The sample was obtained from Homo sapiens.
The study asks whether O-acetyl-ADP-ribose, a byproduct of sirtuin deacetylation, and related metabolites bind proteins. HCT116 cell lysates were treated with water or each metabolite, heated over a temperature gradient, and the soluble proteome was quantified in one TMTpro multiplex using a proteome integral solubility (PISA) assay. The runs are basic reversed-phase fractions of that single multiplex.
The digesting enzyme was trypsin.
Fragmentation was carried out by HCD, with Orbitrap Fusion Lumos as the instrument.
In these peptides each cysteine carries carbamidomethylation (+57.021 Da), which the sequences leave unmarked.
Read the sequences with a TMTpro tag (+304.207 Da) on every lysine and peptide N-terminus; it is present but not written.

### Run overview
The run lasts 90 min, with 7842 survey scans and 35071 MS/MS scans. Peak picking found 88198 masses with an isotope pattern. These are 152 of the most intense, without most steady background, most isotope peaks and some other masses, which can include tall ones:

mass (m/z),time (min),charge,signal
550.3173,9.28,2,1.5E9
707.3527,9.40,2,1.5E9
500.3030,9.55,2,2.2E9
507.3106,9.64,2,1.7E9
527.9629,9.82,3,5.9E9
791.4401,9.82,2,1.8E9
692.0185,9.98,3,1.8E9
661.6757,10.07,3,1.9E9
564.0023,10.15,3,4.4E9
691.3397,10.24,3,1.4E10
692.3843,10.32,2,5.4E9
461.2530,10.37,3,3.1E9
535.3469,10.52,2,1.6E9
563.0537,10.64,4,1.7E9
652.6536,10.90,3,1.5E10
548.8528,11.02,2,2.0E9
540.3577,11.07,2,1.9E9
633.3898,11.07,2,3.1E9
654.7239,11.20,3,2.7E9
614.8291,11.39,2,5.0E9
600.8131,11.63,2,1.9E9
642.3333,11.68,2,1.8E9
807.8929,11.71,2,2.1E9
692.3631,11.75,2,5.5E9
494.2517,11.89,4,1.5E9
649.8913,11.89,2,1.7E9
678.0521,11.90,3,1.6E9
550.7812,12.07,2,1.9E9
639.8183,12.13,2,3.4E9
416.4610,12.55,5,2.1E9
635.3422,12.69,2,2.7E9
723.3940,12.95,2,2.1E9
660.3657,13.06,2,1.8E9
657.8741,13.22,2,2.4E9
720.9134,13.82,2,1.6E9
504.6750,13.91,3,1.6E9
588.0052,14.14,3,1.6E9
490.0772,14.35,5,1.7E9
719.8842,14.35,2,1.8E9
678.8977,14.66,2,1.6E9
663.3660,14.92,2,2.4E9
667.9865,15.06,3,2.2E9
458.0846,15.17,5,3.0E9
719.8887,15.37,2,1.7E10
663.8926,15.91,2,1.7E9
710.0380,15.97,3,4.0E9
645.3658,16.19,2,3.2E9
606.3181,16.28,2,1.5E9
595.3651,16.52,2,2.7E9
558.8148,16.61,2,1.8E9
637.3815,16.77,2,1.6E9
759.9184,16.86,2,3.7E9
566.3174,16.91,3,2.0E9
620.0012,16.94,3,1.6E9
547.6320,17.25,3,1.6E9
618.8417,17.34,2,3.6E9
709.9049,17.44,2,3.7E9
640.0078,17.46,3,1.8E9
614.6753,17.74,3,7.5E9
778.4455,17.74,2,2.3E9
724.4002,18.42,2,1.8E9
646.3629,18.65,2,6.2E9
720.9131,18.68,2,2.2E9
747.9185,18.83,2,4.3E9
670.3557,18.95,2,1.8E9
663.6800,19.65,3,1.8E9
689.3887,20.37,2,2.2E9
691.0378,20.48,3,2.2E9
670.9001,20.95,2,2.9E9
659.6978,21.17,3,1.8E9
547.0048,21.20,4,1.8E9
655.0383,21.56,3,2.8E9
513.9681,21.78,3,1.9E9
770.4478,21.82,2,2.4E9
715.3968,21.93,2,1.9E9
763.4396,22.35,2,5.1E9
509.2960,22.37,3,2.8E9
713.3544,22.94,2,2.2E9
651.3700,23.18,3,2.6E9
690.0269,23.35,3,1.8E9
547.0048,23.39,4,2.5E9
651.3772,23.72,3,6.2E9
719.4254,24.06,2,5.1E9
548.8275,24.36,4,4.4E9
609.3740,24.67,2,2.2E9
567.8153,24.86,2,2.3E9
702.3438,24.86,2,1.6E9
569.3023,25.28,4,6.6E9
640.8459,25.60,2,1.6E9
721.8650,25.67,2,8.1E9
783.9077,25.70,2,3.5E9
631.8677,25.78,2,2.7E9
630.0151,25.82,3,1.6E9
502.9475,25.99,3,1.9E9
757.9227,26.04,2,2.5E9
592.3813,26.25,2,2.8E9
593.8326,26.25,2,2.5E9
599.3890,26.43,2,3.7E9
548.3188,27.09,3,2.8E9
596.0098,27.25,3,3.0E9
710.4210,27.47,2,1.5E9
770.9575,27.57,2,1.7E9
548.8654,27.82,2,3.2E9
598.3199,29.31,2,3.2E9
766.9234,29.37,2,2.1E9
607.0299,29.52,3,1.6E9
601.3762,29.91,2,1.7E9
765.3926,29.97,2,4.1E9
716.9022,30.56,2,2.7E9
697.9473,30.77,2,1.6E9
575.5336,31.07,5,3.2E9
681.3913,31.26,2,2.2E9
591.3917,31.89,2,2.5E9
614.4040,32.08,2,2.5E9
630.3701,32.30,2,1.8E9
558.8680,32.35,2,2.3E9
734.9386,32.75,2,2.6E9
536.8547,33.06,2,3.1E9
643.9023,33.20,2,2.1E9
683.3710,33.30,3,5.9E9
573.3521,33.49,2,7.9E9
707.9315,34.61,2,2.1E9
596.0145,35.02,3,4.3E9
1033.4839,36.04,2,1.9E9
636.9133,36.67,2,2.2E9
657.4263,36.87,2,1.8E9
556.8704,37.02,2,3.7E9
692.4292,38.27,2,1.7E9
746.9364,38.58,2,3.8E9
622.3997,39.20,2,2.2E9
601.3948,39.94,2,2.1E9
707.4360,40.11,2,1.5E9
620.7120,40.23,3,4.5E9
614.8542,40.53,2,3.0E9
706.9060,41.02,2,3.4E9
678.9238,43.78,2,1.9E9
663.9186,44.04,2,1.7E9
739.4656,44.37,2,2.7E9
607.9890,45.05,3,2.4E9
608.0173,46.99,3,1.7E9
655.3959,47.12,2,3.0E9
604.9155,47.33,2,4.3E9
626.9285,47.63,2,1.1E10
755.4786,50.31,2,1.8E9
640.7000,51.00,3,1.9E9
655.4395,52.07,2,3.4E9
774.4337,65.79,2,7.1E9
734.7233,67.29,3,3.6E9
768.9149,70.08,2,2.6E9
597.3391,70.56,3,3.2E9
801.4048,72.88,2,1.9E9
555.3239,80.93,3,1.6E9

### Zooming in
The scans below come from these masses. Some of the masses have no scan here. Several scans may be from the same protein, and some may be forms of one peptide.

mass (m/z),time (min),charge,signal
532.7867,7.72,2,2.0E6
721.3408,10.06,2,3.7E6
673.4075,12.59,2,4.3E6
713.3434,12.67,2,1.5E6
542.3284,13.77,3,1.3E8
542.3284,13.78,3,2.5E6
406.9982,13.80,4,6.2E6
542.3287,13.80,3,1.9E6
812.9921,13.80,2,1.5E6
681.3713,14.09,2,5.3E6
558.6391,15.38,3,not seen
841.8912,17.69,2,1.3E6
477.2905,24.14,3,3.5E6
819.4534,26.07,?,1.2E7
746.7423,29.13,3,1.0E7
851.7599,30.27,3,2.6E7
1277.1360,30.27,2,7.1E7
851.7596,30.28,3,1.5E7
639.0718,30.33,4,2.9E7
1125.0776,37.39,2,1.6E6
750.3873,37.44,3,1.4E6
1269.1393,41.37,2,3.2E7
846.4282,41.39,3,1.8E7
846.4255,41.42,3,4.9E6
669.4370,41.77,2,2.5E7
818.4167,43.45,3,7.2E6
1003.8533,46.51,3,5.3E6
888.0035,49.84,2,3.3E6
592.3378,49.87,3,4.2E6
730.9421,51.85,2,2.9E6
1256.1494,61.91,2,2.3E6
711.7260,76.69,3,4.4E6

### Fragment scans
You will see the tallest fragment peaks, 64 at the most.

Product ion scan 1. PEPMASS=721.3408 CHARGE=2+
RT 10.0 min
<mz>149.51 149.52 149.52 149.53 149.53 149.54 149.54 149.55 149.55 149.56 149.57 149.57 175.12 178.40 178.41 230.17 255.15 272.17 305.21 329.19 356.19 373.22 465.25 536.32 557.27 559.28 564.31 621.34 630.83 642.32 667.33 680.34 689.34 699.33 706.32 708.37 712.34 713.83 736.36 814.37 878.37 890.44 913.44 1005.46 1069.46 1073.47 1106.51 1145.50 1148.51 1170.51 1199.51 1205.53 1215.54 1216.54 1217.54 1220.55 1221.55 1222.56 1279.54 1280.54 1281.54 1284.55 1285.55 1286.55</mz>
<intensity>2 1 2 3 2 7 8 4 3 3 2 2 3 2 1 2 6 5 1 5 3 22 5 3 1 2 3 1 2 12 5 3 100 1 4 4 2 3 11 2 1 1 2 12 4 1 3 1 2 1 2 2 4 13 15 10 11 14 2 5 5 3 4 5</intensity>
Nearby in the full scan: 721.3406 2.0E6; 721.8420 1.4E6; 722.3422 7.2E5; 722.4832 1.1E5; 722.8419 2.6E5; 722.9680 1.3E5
Marked peaks:
175.12 → y1 +R
272.17 → y2 +P
373.22 → y3 +T
559.28 → y5 +AD
706.32 → y6 +M(ox)
878.37 → y8 +GD
465.25 → b1 +C
564.31 → b2 +V
621.34 → b3 +G
736.36 → b4 +D
1069.46 → b7 +M(ox)AD
1170.51 → b8 +T
255.15 → y2-NH3
356.19 → y3-NH3
642.32 → y6-CH4SO
814.37 → y8-CH4SO
913.44 → y9-CH4SO
890.44 → b6-CH4SO
1005.46 → b7-CH4SO
1106.51 → b8-CH4SO
536.32 → a2
708.37 → a4
689.34 → p-CH4SO 2+
712.34 → p-H2O 2+
305.21 → intact tag
Assignment: CVGDM(ox)ADTPR 99%
Source protein: Septin-9 (SEPTIN9, Q9UHD8)

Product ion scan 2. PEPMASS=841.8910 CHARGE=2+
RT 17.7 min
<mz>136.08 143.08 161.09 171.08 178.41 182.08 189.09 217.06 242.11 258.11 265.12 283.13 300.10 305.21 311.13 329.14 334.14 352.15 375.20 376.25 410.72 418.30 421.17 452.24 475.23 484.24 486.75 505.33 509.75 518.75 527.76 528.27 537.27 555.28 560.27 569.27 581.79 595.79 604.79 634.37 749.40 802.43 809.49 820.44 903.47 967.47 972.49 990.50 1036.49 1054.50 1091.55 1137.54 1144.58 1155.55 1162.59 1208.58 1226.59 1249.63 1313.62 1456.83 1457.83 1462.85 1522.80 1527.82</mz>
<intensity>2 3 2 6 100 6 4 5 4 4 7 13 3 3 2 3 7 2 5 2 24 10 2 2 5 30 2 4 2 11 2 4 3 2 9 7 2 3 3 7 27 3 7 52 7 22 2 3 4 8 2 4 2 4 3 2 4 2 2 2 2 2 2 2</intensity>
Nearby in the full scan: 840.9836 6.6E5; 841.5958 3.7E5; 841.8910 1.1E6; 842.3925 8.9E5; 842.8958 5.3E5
Marked peaks:
182.08 → y1 +Y
283.13 → y2 +T
418.30 → b1 +I
505.33 → b2 +S
634.37 → b3 +E
749.40 → b4 +D
820.44 → b5 +A
967.47 → b6 +M(ox)
1054.50 → b7 +S
1155.55 → b8 +T
1226.59 → b9 +A
1313.62 → b10 +S
265.12 → y2-H2O
352.15 → y3-H2O
802.43 → b5-H2O
903.47 → b6-CH4SO
990.50 → b7-CH4SO
1036.49 → b7-H2O
1091.55 → b8-CH4SO
1137.54 → b8-H2O
1162.59 → b9-CH4SO
1208.58 → b9-H2O
1249.63 → b10-CH4SO
136.08 → immonium Y
305.21 → intact tag
Assignment: ISEDAM(ox)STASSTY 99%
Source protein: Serine/threonine-protein phosphatase 4 regulatory subunit 1 (PPP4R1, Q8TF05)

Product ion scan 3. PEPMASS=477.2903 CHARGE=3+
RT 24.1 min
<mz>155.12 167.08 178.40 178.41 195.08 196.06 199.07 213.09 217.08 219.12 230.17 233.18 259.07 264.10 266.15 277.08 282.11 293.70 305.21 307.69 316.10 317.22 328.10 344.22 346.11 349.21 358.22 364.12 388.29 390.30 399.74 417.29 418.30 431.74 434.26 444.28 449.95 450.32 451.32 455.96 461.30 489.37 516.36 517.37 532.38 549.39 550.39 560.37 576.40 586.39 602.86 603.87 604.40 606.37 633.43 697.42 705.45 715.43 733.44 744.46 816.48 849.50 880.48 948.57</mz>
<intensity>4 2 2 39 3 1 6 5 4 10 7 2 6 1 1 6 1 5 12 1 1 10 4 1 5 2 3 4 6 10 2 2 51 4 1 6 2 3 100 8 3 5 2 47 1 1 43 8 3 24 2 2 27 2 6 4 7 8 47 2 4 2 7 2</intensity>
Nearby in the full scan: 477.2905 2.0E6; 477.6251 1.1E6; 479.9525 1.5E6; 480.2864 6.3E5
Marked peaks:
451.32 → y1 +K
550.39 → y2 +V
697.42 → y3 +M(ox)
349.21 → y3 2+
418.30 → b1 +L
517.37 → b2 +V
604.40 → b3 +S
733.44 → b4 +E
880.48 → b5 +M(ox)
532.38 → y2-H2O
633.43 → y3-CH4SO
317.22 → y3-CH4SO 2+
849.50 → y5-CH4SO
948.57 → y6-CH4SO
586.39 → b3-H2O
715.43 → b4-H2O
816.48 → b5-CH4SO
390.30 → a1
489.37 → a2
576.40 → a3
705.45 → a4
455.96 → p-CH4SO 3+
199.07 → internal SE-H2O
217.08 → internal SE
259.07 → internal EM(ox)-H2O
277.08 → internal EM(ox)
346.11 → internal SEM(ox)-H2O
364.12 → internal SEM(ox)
305.21 → intact tag
Assignment: LVSEM(ox)VK 99%
Source protein: Serine/threonine-protein phosphatase 4 regulatory subunit 1 (PPP4R1, Q8TF05)

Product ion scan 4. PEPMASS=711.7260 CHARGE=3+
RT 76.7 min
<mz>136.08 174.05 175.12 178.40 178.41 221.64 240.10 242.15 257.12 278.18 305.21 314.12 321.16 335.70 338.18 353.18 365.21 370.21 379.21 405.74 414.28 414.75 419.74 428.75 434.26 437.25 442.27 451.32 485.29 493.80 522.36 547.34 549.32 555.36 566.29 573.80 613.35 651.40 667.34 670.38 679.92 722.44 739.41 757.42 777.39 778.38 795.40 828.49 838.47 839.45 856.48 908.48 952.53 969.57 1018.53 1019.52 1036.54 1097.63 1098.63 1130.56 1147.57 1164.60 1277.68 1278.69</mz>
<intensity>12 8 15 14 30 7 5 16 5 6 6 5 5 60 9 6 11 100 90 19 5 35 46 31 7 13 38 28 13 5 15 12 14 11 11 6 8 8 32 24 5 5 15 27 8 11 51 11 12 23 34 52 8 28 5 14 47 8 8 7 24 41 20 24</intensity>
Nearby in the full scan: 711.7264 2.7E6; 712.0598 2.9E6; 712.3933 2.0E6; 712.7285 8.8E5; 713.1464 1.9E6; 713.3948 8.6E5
Marked peaks:
175.12 → y1 +R
338.18 → y2 +Y
437.25 → y3 +V
566.29 → y4 +E
667.34 → y5 +T
795.40 → y6 +Q
908.48 → y7 +L
1036.54 → y8 +Q
1164.60 → y9 +Q
1277.68 → y10 +L
442.27 → b1 +H
221.64 → b1 2+
555.36 → b2 +L
278.18 → b2 2+
670.38 → b3 +D
335.70 → b3 2+
757.42 → b4 +S
379.21 → b4 2+
856.48 → b5 +V
428.75 → b5 2+
969.57 → b6 +L
485.29 → b6 2+
1097.63 → b7 +Q
549.32 → b7 2+
613.35 → b8 2+ +Q
321.16 → y2-NH3
777.39 → y6-H2O
778.38 → y6-NH3
1018.53 → y8-H2O
1019.52 → y8-NH3
1147.57 → y9-NH3
573.80 → y9-H2O 2+
739.41 → b4-H2O
370.21 → b4-H2O 2+
838.47 → b5-H2O
419.74 → b5-H2O 2+
414.28 → a1
828.49 → a5
242.15 → internal LQ
257.12 → internal QQ
136.08 → immonium Y
305.21 → intact tag
1098.63 → b7 isotope
1278.69 → y10 isotope
Assignment: HLDSVLQQLQTEVYR 99%
Source protein: Insulin-like growth factor-binding protein 6 (IGFBP6, P24592)

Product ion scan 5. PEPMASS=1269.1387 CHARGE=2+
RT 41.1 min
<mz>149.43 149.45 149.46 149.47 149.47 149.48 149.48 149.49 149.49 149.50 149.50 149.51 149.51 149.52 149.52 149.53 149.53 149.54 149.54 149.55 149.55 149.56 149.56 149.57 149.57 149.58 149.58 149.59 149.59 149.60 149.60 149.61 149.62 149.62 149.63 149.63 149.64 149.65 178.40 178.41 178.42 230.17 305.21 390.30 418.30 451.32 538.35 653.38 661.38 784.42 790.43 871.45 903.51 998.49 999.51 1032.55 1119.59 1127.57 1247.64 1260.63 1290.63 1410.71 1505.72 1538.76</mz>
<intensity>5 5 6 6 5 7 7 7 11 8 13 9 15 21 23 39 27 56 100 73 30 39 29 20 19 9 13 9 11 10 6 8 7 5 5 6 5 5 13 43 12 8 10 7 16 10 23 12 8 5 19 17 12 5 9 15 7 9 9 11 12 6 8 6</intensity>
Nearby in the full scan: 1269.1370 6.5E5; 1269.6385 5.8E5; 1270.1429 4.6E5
Marked peaks:
451.32 → y1 +K
538.35 → y2 +S
653.38 → y3 +D
784.42 → y4 +M
871.45 → y5 +S
999.51 → y6 +Q
1127.57 → y7 +Q
1290.63 → y8 +Y
1505.72 → y10 +SQ
418.30 → b1 +I
661.38 → b3 +NE
790.43 → b4 +E
903.51 → b5 +L
1032.55 → b6 +E
1119.59 → b7 +S
1247.64 → b8 +Q
1410.71 → b9 +Y
1538.76 → b10 +Q
390.30 → a1
1260.63 → p-NH3 2+
305.21 → intact tag
Assignment: INEELESQYQQSMDSK 99%
Source protein: Small acidic protein (SMAP, O00193)

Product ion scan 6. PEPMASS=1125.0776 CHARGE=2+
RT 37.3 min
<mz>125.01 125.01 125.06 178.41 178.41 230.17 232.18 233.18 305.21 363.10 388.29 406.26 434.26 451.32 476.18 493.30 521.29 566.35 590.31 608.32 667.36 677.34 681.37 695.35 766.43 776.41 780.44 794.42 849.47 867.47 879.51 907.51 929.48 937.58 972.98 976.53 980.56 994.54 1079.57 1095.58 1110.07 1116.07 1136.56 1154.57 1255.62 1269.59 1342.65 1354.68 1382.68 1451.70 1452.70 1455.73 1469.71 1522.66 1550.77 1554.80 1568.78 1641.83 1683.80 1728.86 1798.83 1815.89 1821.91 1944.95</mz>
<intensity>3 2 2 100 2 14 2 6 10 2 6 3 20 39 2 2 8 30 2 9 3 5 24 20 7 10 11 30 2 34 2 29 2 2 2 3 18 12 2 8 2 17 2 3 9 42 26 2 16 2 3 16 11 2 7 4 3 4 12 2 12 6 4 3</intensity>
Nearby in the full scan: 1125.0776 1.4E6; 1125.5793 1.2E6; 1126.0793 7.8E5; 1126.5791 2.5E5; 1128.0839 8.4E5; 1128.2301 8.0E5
Marked peaks:
451.32 → y1 +K
566.35 → y2 +D
681.37 → y3 +D
780.44 → y4 +V
867.47 → y5 +S
980.56 → y6 +I
1095.58 → y7 +D
1255.62 → y8 +C
1342.65 → y9 +S
1455.73 → y10 +L
1554.80 → y11 +V
1641.83 → y12 +S
1728.86 → y13 +S
1815.89 → y14 +S
434.26 → b1 +E
521.29 → b2 +S
608.32 → b3 +S
695.35 → b4 +S
794.42 → b5 +V
907.51 → b6 +L
994.54 → b7 +S
1154.57 → b8 +C
1269.59 → b9 +D
1382.68 → b10 +I
1469.71 → b11 +S
1568.78 → b12 +V
1683.80 → b13 +D
1798.83 → b14 +D
849.47 → y5-H2O
590.31 → b3-H2O
677.34 → b4-H2O
776.41 → b5-H2O
976.53 → b7-H2O
1136.56 → b8-H2O
1451.70 → b11-H2O
1550.77 → b12-H2O
406.26 → a1
493.30 → a2
667.36 → a4
766.43 → a5
879.51 → a6
1354.68 → a10
1116.07 → p-H2O 2+
363.10 → internal SCD
476.18 → internal LSCD
305.21 → intact tag
1452.70 → b11-H2O isotope
Assignment: ESSSVLSCDISVDDK 99%
Source protein: Transducin-like enhancer protein 1 (TLE1, Q04724) (or a close relative)

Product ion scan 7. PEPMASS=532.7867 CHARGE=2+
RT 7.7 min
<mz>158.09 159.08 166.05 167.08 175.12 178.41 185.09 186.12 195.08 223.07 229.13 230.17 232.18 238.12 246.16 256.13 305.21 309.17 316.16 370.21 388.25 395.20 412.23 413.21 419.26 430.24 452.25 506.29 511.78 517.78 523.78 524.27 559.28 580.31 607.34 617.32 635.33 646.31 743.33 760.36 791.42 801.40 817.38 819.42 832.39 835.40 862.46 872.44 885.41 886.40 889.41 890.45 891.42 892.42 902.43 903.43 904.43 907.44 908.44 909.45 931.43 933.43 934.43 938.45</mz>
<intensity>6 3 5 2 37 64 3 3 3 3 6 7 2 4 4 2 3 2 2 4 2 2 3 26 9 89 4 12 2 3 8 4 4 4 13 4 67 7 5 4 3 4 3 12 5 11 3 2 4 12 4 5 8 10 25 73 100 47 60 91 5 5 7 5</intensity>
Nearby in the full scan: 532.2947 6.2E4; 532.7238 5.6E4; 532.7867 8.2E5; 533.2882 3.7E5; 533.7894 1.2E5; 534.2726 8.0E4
Marked peaks:
175.12 → y1 +R
246.16 → y2 +A
430.24 → y4 +PS
559.28 → y5 +E
646.31 → y6 +S
419.26 → b1 +N
506.29 → b2 +S
635.33 → b3 +E
819.42 → b5 +PS
890.45 → b6 +A
158.09 → y1-NH3
229.13 → y2-NH3
316.16 → y3-NH3
412.23 → y4-H2O
413.21 → y4-NH3
617.32 → b3-H2O
801.40 → b5-H2O
872.44 → b6-H2O
607.34 → a3
791.42 → a5
862.46 → a6
523.78 → p-H2O 2+
524.27 → p-NH3 2+
238.12 → internal PSA-H2O
256.13 → internal PSA
305.21 → intact tag
Assignment: NSEPSAR 99%
Source protein: Septin-9 (SEPTIN9, Q9UHD8)

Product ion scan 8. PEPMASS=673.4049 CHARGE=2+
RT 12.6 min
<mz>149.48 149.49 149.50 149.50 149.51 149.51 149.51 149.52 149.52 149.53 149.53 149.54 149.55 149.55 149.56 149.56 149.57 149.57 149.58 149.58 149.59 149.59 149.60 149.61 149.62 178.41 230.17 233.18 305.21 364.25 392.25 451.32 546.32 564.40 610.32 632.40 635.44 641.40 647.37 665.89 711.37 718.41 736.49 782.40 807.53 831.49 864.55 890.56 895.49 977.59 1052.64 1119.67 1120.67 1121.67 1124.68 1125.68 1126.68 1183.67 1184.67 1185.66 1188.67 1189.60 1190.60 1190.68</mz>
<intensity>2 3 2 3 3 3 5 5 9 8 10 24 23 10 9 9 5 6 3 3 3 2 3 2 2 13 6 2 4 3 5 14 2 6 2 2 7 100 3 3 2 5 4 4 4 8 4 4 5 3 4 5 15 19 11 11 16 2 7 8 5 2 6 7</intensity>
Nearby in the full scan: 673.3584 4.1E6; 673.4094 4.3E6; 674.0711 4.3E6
Marked peaks:
451.32 → y1 +K
564.40 → y2 +I
635.44 → y3 +A
736.49 → y4 +T
807.53 → y5 +A
392.25 → b1 +S
610.32 → b3 +M(ox)A
711.37 → b4 +T
782.40 → b5 +A
895.49 → b6 +I
890.56 → y6-CH4SO
546.32 → b3-CH4SO
647.37 → b4-CH4SO
718.41 → b5-CH4SO
831.49 → b6-CH4SO
364.25 → a1
641.40 → p-CH4SO 2+
305.21 → intact tag
Assignment: SM(ox)ATAIK 90%
Source protein: Prominin-1 (PROM1, O43490)

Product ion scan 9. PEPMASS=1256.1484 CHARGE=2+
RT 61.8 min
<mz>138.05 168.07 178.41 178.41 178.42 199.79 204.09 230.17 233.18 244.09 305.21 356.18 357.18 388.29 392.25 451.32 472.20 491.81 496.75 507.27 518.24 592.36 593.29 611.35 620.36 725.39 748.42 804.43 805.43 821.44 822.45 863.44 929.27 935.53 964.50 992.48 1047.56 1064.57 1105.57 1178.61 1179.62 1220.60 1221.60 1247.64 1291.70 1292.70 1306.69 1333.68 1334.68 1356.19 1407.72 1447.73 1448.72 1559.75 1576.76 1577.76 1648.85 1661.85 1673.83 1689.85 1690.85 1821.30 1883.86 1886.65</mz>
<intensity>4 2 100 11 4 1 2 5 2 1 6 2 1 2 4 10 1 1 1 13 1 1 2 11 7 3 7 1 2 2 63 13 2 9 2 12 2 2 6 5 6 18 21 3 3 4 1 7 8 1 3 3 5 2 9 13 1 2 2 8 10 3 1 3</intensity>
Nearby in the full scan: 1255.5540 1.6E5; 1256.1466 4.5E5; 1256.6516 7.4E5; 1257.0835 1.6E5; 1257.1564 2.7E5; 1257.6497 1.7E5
Marked peaks:
451.32 → y1 +K
611.35 → y2 +C
725.39 → y3 +N
822.45 → y4 +P
935.53 → y5 +L
1064.57 → y6 +E
1178.61 → y7 +N
1291.70 → y8 +I
1648.85 → y11 +ELD
392.25 → b1 +S
507.27 → b2 +D
620.36 → b3 +L
748.42 → b4 +Q
863.44 → b5 +D
992.48 → b6 +E
1105.57 → b7 +L
1220.60 → b8 +D
1333.68 → b9 +I
1447.73 → b10 +N
1576.76 → b11 +E
1689.85 → b12 +L
804.43 → y4-H2O
805.43 → y4-NH3
1559.75 → b11-NH3
592.36 → a3
964.50 → a6
1661.85 → a12
1247.64 → p-NH3 2+
244.09 → internal QD
357.18 → internal DLQ
472.20 → internal DLQD
305.21 → intact tag
1179.62 → y7 isotope
1221.60 → b8 isotope
1334.68 → b9 isotope
1448.72 → b10 isotope
1577.76 → b11 isotope
1690.85 → b12 isotope
Assignment: SDLQDELDINELPNCK 99%
Source protein: Serine/threonine-protein phosphatase 4 regulatory subunit 1 (PPP4R1, Q8TF05)

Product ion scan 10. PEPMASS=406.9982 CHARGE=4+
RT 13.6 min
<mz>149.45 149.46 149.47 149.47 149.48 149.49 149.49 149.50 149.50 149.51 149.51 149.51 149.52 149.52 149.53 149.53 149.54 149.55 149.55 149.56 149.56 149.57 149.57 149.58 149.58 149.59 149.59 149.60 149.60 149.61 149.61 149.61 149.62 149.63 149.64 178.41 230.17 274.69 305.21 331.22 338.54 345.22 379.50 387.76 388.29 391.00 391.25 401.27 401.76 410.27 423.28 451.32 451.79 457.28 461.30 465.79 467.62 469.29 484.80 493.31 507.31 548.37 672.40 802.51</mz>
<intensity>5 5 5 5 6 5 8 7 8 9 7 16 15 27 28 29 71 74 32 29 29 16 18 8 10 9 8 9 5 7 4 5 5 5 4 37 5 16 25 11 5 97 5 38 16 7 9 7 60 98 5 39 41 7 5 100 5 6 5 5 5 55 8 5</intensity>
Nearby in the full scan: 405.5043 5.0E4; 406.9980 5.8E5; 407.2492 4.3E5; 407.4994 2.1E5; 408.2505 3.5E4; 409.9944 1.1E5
Marked peaks:
451.32 → y1 +K
548.37 → y2 +P
274.69 → y2 2+
345.22 → b3 2+ +RVE
802.51 → b4 +I
401.76 → b4 2+
465.79 → b5 2+ +Q
672.40 → b3-NH3
457.28 → b5-NH3 2+
391.00 → p-CH4SO 4+
305.21 → intact tag
391.25 → p-CH4SO 4+ isotope
Assignment: RVEIQM(ox)PK 99%
Source protein: Septin-9 (SEPTIN9, Q9UHD8)

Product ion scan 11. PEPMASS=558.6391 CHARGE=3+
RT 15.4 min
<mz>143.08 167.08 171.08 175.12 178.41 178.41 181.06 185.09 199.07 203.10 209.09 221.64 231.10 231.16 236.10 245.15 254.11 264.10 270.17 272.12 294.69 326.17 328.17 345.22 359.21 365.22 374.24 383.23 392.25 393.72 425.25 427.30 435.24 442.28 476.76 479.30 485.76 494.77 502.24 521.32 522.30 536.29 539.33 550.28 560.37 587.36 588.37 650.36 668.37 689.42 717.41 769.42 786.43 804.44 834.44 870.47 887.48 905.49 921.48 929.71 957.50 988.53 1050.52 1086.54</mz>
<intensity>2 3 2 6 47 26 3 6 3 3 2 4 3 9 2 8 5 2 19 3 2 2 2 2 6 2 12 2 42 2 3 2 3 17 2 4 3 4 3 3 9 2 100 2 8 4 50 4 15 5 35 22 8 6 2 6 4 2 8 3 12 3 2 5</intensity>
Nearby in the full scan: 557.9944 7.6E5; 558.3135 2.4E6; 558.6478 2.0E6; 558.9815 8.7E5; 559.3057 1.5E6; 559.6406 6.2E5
Marked peaks:
175.12 → y1 +R
345.22 → y3 +AV
442.28 → y4 +P
221.64 → y4 2+
539.33 → y5 +P
270.17 → y5 2+
668.37 → y6 +E
769.42 → y7 +T
870.47 → y8 +T
957.50 → y9 +S
1086.54 → y10 +E
392.25 → b1 +S
588.37 → b3 +PV
717.41 → b4 +E
804.44 → b5 +S
905.49 → b6 +T
425.25 → y4-NH3
522.30 → y5-NH3
650.36 → y6-H2O
786.43 → b5-H2O
887.48 → b6-H2O
988.53 → b7-H2O
560.37 → a3
689.42 → a4
185.09 → internal TT-H2O
203.10 → internal TT
231.10 → internal TE
326.17 → internal PVE
365.22 → internal PPAV
Assignment: SPVESTTEPPAVR 99%
Source protein: Protein transport protein Sec24C (SEC24C, P53992)

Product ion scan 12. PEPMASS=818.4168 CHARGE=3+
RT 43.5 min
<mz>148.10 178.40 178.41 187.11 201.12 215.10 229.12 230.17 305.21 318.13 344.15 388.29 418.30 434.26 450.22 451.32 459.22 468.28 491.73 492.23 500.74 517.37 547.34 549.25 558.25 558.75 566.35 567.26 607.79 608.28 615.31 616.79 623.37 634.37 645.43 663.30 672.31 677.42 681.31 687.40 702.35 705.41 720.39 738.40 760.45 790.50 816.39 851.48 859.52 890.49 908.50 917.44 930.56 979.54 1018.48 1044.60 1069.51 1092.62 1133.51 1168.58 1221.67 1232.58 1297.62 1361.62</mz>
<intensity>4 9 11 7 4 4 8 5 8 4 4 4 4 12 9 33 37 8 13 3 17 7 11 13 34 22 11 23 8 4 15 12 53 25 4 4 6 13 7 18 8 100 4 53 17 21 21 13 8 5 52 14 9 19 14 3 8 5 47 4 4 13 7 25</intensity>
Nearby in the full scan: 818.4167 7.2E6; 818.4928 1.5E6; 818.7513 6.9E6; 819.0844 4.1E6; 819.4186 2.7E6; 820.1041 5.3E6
Marked peaks:
451.32 → y1 +K
566.35 → y2 +D
623.37 → y3 +G
738.40 → y4 +D
851.48 → y5 +L
908.50 → y6 +G
979.54 → y7 +A
1092.62 → y8 +L
1221.67 → y9 +E
468.28 → b1 +Y
615.31 → b2 +M(ox)
702.35 → b3 +S
816.39 → b4 +N
917.44 → b5 +T
1018.48 → b6 +T
1133.51 → b7 +D
1232.58 → b8 +V
1361.62 → b9 +E
720.39 → y4-H2O
890.49 → y6-H2O
1069.51 → b7-CH4SO
1168.58 → b8-CH4SO
1297.62 → b9-CH4SO
187.11 → internal DV-CO
201.12 → internal VE-CO
215.10 → internal DV
229.12 → internal VE
318.13 → internal TTD
344.15 → internal DVE
305.21 → intact tag
Assignment: YM(ox)SNTTDVELAGLDGDK 99%
Source protein: Protein transport protein Sec24C (SEC24C, P53992)

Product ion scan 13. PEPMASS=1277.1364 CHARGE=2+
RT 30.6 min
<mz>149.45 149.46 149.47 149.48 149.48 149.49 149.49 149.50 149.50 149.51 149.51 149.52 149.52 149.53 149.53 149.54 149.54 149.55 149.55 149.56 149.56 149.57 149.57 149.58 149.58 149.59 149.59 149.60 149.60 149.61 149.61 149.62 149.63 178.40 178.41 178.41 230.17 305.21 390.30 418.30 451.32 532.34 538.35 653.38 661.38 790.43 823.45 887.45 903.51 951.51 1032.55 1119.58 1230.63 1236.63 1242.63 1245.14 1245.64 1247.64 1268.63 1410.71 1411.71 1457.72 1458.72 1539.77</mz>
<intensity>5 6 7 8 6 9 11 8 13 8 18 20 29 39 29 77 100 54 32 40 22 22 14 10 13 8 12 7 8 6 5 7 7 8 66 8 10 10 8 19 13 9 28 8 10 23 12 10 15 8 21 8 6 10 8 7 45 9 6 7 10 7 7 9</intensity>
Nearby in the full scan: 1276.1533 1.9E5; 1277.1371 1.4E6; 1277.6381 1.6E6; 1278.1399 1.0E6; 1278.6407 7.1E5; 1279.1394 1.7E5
Relative to scan 5, the neutral mass is about 16.00 Da heavier. The peaks in common include that scan's b5, b6, b7, b8, b9, y1, y2 and y3. Shifted by that mass: scan 5's y5 to 887.45.
Marked peaks:
451.32 → y1 +K
538.35 → y2 +S
653.38 → y3 +D
887.45 → y5 +SM(ox)
418.30 → b1 +I
532.34 → b2 +N
661.38 → b3 +E
790.43 → b4 +E
903.51 → b5 +L
1032.55 → b6 +E
1119.58 → b7 +S
1247.64 → b8 +Q
1410.71 → b9 +Y
823.45 → y5-CH4SO
951.51 → y6-CH4SO
1242.63 → y8-CH4SO
1457.72 → y10-CH4SO
390.30 → a1
1245.14 → p-CH4SO 2+
1268.63 → p-NH3 2+
305.21 → intact tag
1411.71 → b9 isotope
1458.72 → y10-CH4SO isotope
Assignment: INEELESQYQQSM(ox)DSK 99%
Source protein: Small acidic protein (SMAP, O00193)

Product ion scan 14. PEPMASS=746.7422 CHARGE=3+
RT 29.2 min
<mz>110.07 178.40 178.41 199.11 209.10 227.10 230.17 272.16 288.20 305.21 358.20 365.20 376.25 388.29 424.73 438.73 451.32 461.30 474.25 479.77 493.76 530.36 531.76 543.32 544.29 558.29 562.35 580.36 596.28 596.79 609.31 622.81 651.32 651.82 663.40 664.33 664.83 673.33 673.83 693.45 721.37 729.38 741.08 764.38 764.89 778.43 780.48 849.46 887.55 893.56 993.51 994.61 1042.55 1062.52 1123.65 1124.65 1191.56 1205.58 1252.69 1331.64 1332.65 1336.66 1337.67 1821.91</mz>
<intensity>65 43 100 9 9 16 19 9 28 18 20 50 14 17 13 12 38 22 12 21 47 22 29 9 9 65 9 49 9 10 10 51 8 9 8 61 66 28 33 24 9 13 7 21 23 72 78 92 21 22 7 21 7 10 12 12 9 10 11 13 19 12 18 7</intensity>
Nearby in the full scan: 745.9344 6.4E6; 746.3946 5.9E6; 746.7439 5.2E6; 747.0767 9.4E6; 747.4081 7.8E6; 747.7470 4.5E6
Marked peaks:
451.32 → y1 +K
580.36 → y2 +E
693.45 → y3 +I
780.48 → y4 +S
893.56 → y5 +I
994.61 → y6 +T
1123.65 → y7 +E
1252.69 → y8 +E
376.25 → b1 +A
663.40 → b4 +SSL
778.43 → b5 +D
849.46 → b6 +A
493.76 → b7 2+ +H
558.29 → b8 2+ +E
622.81 → b9 2+ +E
673.33 → b10 2+ +T
562.35 → y2-H2O
664.33 → b10-H2O 2+
764.38 → b12-H2O 2+
209.10 → internal AH
110.07 → immonium H
305.21 → intact tag
664.83 → b10-H2O 2+ isotope
673.83 → b10 2+ isotope
764.89 → b12-H2O 2+ isotope
1124.65 → y7 isotope
Assignment: ASSLDAHEETISIEK 99%
Source protein: Serine/threonine-protein phosphatase 4 regulatory subunit 1 (PPP4R1, Q8TF05)

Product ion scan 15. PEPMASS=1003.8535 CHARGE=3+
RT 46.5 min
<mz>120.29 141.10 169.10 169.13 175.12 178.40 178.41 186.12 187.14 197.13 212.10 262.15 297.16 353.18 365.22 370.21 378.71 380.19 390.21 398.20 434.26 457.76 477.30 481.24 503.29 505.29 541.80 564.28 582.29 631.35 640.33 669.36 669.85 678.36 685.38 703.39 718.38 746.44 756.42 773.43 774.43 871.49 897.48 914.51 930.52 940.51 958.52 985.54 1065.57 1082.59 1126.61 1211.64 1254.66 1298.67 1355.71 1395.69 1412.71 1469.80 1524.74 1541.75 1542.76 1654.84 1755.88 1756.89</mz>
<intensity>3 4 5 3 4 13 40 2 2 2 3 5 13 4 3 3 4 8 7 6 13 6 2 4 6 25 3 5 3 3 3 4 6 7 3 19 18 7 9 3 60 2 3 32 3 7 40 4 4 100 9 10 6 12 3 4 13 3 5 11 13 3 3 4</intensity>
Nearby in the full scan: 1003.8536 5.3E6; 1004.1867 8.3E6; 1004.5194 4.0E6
Marked peaks:
175.12 → y1 +R
262.15 → y2 +S
390.21 → y3 +Q
503.29 → y4 +L
631.35 → y5 +Q
718.38 → y6 +S
914.51 → y8 +PV
457.76 → y8 2+
985.54 → y9 +A
1082.59 → y10 +P
541.80 → y10 2+
1211.64 → y11 +E
1298.67 → y12 +S
1412.71 → y13 +N
1541.75 → y14 +E
1654.84 → y15 +L
1755.88 → y16 +T
434.26 → b1 +E
505.29 → b2 +A
703.39 → b4 +PT
774.43 → b5 +A
871.49 → b6 +P
958.52 → b7 +S
1126.61 → b9 +PA
1254.66 → b10 +Q
1355.71 → b11 +T
897.48 → y8-NH3
1065.57 → y10-NH3
1395.69 → y13-NH3
1524.74 → y14-NH3
685.38 → b4-H2O
756.42 → b5-H2O
940.51 → b7-H2O
477.30 → a2
746.44 → a5
930.52 → a7
141.10 → internal AP-CO
169.10 → internal AP
169.13 → internal PV-CO
197.13 → internal PV
297.16 → internal PAQ
353.18 → internal APSP
365.22 → internal PAPV
370.21 → internal QLQ
398.20 → internal PAQT
481.24 → internal PSPAQ
582.29 → internal PSPAQT
640.33 → internal PAQTLE
1542.76 → y14 isotope
1756.89 → y16 isotope
Assignment: EAPTAPSPAQTLENSEPAPVSQLQSR 99%
Source protein: Septin-9 (SEPTIN9, Q9UHD8)

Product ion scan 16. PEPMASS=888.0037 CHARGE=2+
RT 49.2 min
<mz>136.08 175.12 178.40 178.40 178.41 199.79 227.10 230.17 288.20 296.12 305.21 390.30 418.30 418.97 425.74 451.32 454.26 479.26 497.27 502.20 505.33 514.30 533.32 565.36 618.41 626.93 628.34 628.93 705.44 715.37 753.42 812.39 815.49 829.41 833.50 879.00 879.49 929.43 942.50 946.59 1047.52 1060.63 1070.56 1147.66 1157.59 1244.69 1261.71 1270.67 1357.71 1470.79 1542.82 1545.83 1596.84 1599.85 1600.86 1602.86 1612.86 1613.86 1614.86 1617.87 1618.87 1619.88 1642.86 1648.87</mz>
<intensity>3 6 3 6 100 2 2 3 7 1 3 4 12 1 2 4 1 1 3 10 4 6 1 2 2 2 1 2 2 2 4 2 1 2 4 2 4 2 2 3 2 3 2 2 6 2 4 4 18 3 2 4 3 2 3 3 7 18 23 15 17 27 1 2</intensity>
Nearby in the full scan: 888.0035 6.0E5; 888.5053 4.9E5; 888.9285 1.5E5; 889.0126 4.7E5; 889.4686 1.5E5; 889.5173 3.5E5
Marked peaks:
175.12 → y1 +R
288.20 → y2 +L
514.30 → y4 +PE
628.34 → y5 +N
715.37 → y6 +S
829.41 → y7 +N
942.50 → y8 +L
1070.56 → y9 +Q
1157.59 → y10 +S
1270.67 → y11 +L
1357.71 → y12 +S
418.30 → b1 +L
505.33 → b2 +S
618.41 → b3 +L
705.44 → b4 +S
833.50 → b5 +Q
946.59 → b6 +L
1060.63 → b7 +N
1147.66 → b8 +S
1261.71 → b9 +N
497.27 → y4-NH3
812.39 → y7-NH3
815.49 → b5-H2O
1470.79 → b11-NH3
390.30 → a1
879.00 → p-H2O 2+
879.49 → p-NH3 2+
305.21 → intact tag
Assignment: LSLSQLNSNPELR 99%
Source protein: Prominin-1 (PROM1, O43490)

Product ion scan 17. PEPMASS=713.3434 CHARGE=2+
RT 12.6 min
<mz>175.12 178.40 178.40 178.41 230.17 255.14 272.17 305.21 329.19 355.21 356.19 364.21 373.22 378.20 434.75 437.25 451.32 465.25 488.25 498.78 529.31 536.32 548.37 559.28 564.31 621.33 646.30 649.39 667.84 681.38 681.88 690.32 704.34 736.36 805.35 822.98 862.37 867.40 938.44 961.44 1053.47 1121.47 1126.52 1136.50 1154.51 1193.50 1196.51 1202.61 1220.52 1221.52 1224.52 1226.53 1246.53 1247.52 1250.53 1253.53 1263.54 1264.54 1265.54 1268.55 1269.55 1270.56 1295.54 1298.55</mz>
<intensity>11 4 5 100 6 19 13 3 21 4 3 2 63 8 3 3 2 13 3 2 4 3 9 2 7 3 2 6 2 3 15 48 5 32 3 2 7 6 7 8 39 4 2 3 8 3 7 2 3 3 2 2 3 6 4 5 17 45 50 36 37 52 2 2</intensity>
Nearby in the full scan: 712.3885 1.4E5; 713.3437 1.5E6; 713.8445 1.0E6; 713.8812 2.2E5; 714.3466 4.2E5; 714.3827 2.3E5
Against scan 1, the neutral mass is about 15.99 Da lighter. The peaks in common include that scan's b1, b2, b3, b4, y1, y2, y3 and y5. Moved by the same mass: that scan's b7 to 1053.47, b8 to 1154.51, y6 to 690.32, y8 to 862.37.
Marked peaks:
175.12 → y1 +R
272.17 → y2 +P
373.22 → y3 +T
488.25 → y4 +D
559.28 → y5 +A
690.32 → y6 +M
805.35 → y7 +D
862.37 → y8 +G
961.44 → y9 +V
465.25 → b1 +C
564.31 → b2 +V
621.33 → b3 +G
736.36 → b4 +D
867.40 → b5 +M
938.44 → b6 +A
1053.47 → b7 +D
1154.51 → b8 +T
255.14 → y2-NH3
355.21 → y3-H2O
356.19 → y3-NH3
1136.50 → b8-H2O
437.25 → a1
536.32 → a2
1126.52 → a8
704.34 → p-H2O 2+
305.21 → intact tag
Assignment: CVGDMADTPR 99%
Source protein: Septin-9 (SEPTIN9, Q9UHD8)

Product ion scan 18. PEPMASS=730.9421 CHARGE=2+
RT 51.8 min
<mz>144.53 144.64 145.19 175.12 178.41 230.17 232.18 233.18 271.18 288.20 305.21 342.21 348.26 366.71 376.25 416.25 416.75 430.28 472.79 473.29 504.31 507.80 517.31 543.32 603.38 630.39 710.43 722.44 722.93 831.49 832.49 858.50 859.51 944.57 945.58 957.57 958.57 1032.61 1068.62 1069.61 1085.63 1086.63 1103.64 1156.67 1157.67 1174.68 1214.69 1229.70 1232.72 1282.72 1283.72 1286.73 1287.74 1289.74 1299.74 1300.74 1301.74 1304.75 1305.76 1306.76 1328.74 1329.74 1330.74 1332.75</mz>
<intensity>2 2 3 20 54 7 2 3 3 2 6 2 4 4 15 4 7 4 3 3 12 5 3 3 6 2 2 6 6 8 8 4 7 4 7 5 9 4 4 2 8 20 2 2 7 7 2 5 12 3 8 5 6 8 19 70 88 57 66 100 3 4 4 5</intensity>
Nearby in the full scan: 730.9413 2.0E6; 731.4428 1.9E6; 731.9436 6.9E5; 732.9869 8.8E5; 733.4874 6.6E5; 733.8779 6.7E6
Marked peaks:
175.12 → y1 +R
288.20 → y2 +L
430.28 → y4 +AA
517.31 → y5 +S
630.39 → y6 +L
858.50 → y8 +EV
957.57 → y9 +V
1085.63 → y10 +Q
543.32 → y10 2+
376.25 → b1 +A
504.31 → b2 +Q
603.38 → b3 +V
831.49 → b5 +EV
944.57 → b6 +L
271.18 → y2-NH3
342.21 → y3-NH3
348.26 → a1
305.21 → intact tag
832.49 → b5 isotope
Assignment: AQVEVLSAALR 99%
Source protein: Serine/threonine-protein phosphatase 4 regulatory subunit 1 (PPP4R1, Q8TF05)

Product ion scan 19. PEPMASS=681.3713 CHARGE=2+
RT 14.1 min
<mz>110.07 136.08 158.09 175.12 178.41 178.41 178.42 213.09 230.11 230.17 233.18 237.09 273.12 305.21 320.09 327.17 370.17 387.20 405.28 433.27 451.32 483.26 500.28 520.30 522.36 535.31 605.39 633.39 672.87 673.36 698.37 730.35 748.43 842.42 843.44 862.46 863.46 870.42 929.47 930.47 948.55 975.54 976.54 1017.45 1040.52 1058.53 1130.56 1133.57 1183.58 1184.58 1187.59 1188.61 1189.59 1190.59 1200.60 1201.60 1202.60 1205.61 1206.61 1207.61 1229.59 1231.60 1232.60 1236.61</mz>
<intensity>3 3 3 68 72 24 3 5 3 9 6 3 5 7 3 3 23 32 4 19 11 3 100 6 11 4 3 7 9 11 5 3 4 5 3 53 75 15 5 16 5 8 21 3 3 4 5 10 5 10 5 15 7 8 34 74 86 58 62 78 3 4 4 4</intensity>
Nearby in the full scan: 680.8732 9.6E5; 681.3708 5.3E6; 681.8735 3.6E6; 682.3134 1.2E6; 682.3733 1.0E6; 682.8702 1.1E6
Marked peaks:
175.12 → y1 +R
387.20 → y3 +PD
500.28 → y4 +I
929.47 → y8
433.27 → b1 +Q
520.30 → b2 +S
633.39 → b3 +L
862.46 → b5 +ND
975.54 → b6 +I
158.09 → y1-NH3
273.12 → y2-NH3
370.17 → y3-NH3
483.26 → y4-NH3
405.28 → a1
605.39 → a3
305.21 → intact tag
Assignment: QSLNDIPDR 99%
Source protein: Prominin-1 (PROM1, O43490)

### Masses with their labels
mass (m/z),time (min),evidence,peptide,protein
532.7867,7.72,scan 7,NSEPSAR,SEPTIN9
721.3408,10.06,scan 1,CVGDM(ox)ADTPR,SEPTIN9
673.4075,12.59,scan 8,SM(ox)ATAIK,PROM1
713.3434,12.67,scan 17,CVGDMADTPR,SEPTIN9
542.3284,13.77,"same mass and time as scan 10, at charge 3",RVEIQM(ox)PK,SEPTIN9
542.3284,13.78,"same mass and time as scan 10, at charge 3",RVEIQM(ox)PK,SEPTIN9
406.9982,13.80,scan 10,RVEIQM(ox)PK,SEPTIN9
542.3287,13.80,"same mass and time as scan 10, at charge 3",RVEIQM(ox)PK,SEPTIN9
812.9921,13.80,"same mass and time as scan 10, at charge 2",RVEIQM(ox)PK,SEPTIN9
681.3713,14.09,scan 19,QSLNDIPDR,PROM1
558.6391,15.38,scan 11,SPVESTTEPPAVR,SEC24C
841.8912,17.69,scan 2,ISEDAM(ox)STASSTY,PPP4R1
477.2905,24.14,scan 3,LVSEM(ox)VK,PPP4R1
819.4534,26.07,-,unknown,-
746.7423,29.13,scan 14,ASSLDAHEETISIEK,PPP4R1
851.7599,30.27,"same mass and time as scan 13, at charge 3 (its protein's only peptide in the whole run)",INEELESQYQQSM(ox)DSK,SMAP (rests on one peptide)
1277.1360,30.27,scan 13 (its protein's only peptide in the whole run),INEELESQYQQSM(ox)DSK,SMAP (rests on one peptide)
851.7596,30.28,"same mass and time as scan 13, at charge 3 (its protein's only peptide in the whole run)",INEELESQYQQSM(ox)DSK,SMAP (rests on one peptide)
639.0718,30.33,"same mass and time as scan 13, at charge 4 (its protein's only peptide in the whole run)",INEELESQYQQSM(ox)DSK,SMAP (rests on one peptide)
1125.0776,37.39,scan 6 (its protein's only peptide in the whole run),ESSSVLSCDISVDDK,TLE1 (or a close relative) (rests on one peptide)
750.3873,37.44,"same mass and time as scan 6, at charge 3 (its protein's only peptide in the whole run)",ESSSVLSCDISVDDK,TLE1 (or a close relative) (rests on one peptide)
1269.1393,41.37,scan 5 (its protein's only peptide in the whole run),INEELESQYQQSMDSK,SMAP (rests on one peptide)
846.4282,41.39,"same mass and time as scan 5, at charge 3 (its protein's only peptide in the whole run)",INEELESQYQQSMDSK,SMAP (rests on one peptide)
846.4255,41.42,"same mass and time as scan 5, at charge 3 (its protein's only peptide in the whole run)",INEELESQYQQSMDSK,SMAP (rests on one peptide)
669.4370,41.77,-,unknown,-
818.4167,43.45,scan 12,YM(ox)SNTTDVELAGLDGDK,SEC24C
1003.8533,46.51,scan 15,EAPTAPSPAQTLENSEPAPVSQLQSR,SEPTIN9
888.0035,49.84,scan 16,LSLSQLNSNPELR,PROM1
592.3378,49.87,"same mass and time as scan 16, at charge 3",LSLSQLNSNPELR,PROM1
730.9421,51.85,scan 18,AQVEVLSAALR,PPP4R1
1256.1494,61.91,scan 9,SDLQDELDINELPNCK,PPP4R1
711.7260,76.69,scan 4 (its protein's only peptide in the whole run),HLDSVLQQLQTEVYR,IGFBP6 (rests on one peptide)

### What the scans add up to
- Scans 1, 7, 10, 15 and 17: 4 peptides of Septin-9 (SEPTIN9, Q9UHD8). These scans cover residues 70-76, 187-194, 197-222 and 248-257 of its 586 residues.
- Scans 2, 3, 9, 14 and 18: 5 peptides of Serine/threonine-protein phosphatase 4 regulatory subunit 1 (PPP4R1, Q8TF05). These scans cover residues 525-550, 552-567, 804-810 and 938-950 of its 950 residues.
- Scans 8, 16 and 19: 3 peptides of Prominin-1 (PROM1, O43490). These scans cover residues 258-264, 321-333 and 362-370 of its 865 residues.
- Scans 11 and 12: 2 peptides of Protein transport protein Sec24C (SEC24C, P53992). These scans cover residues 771-787 and 957-969 of its 1094 residues.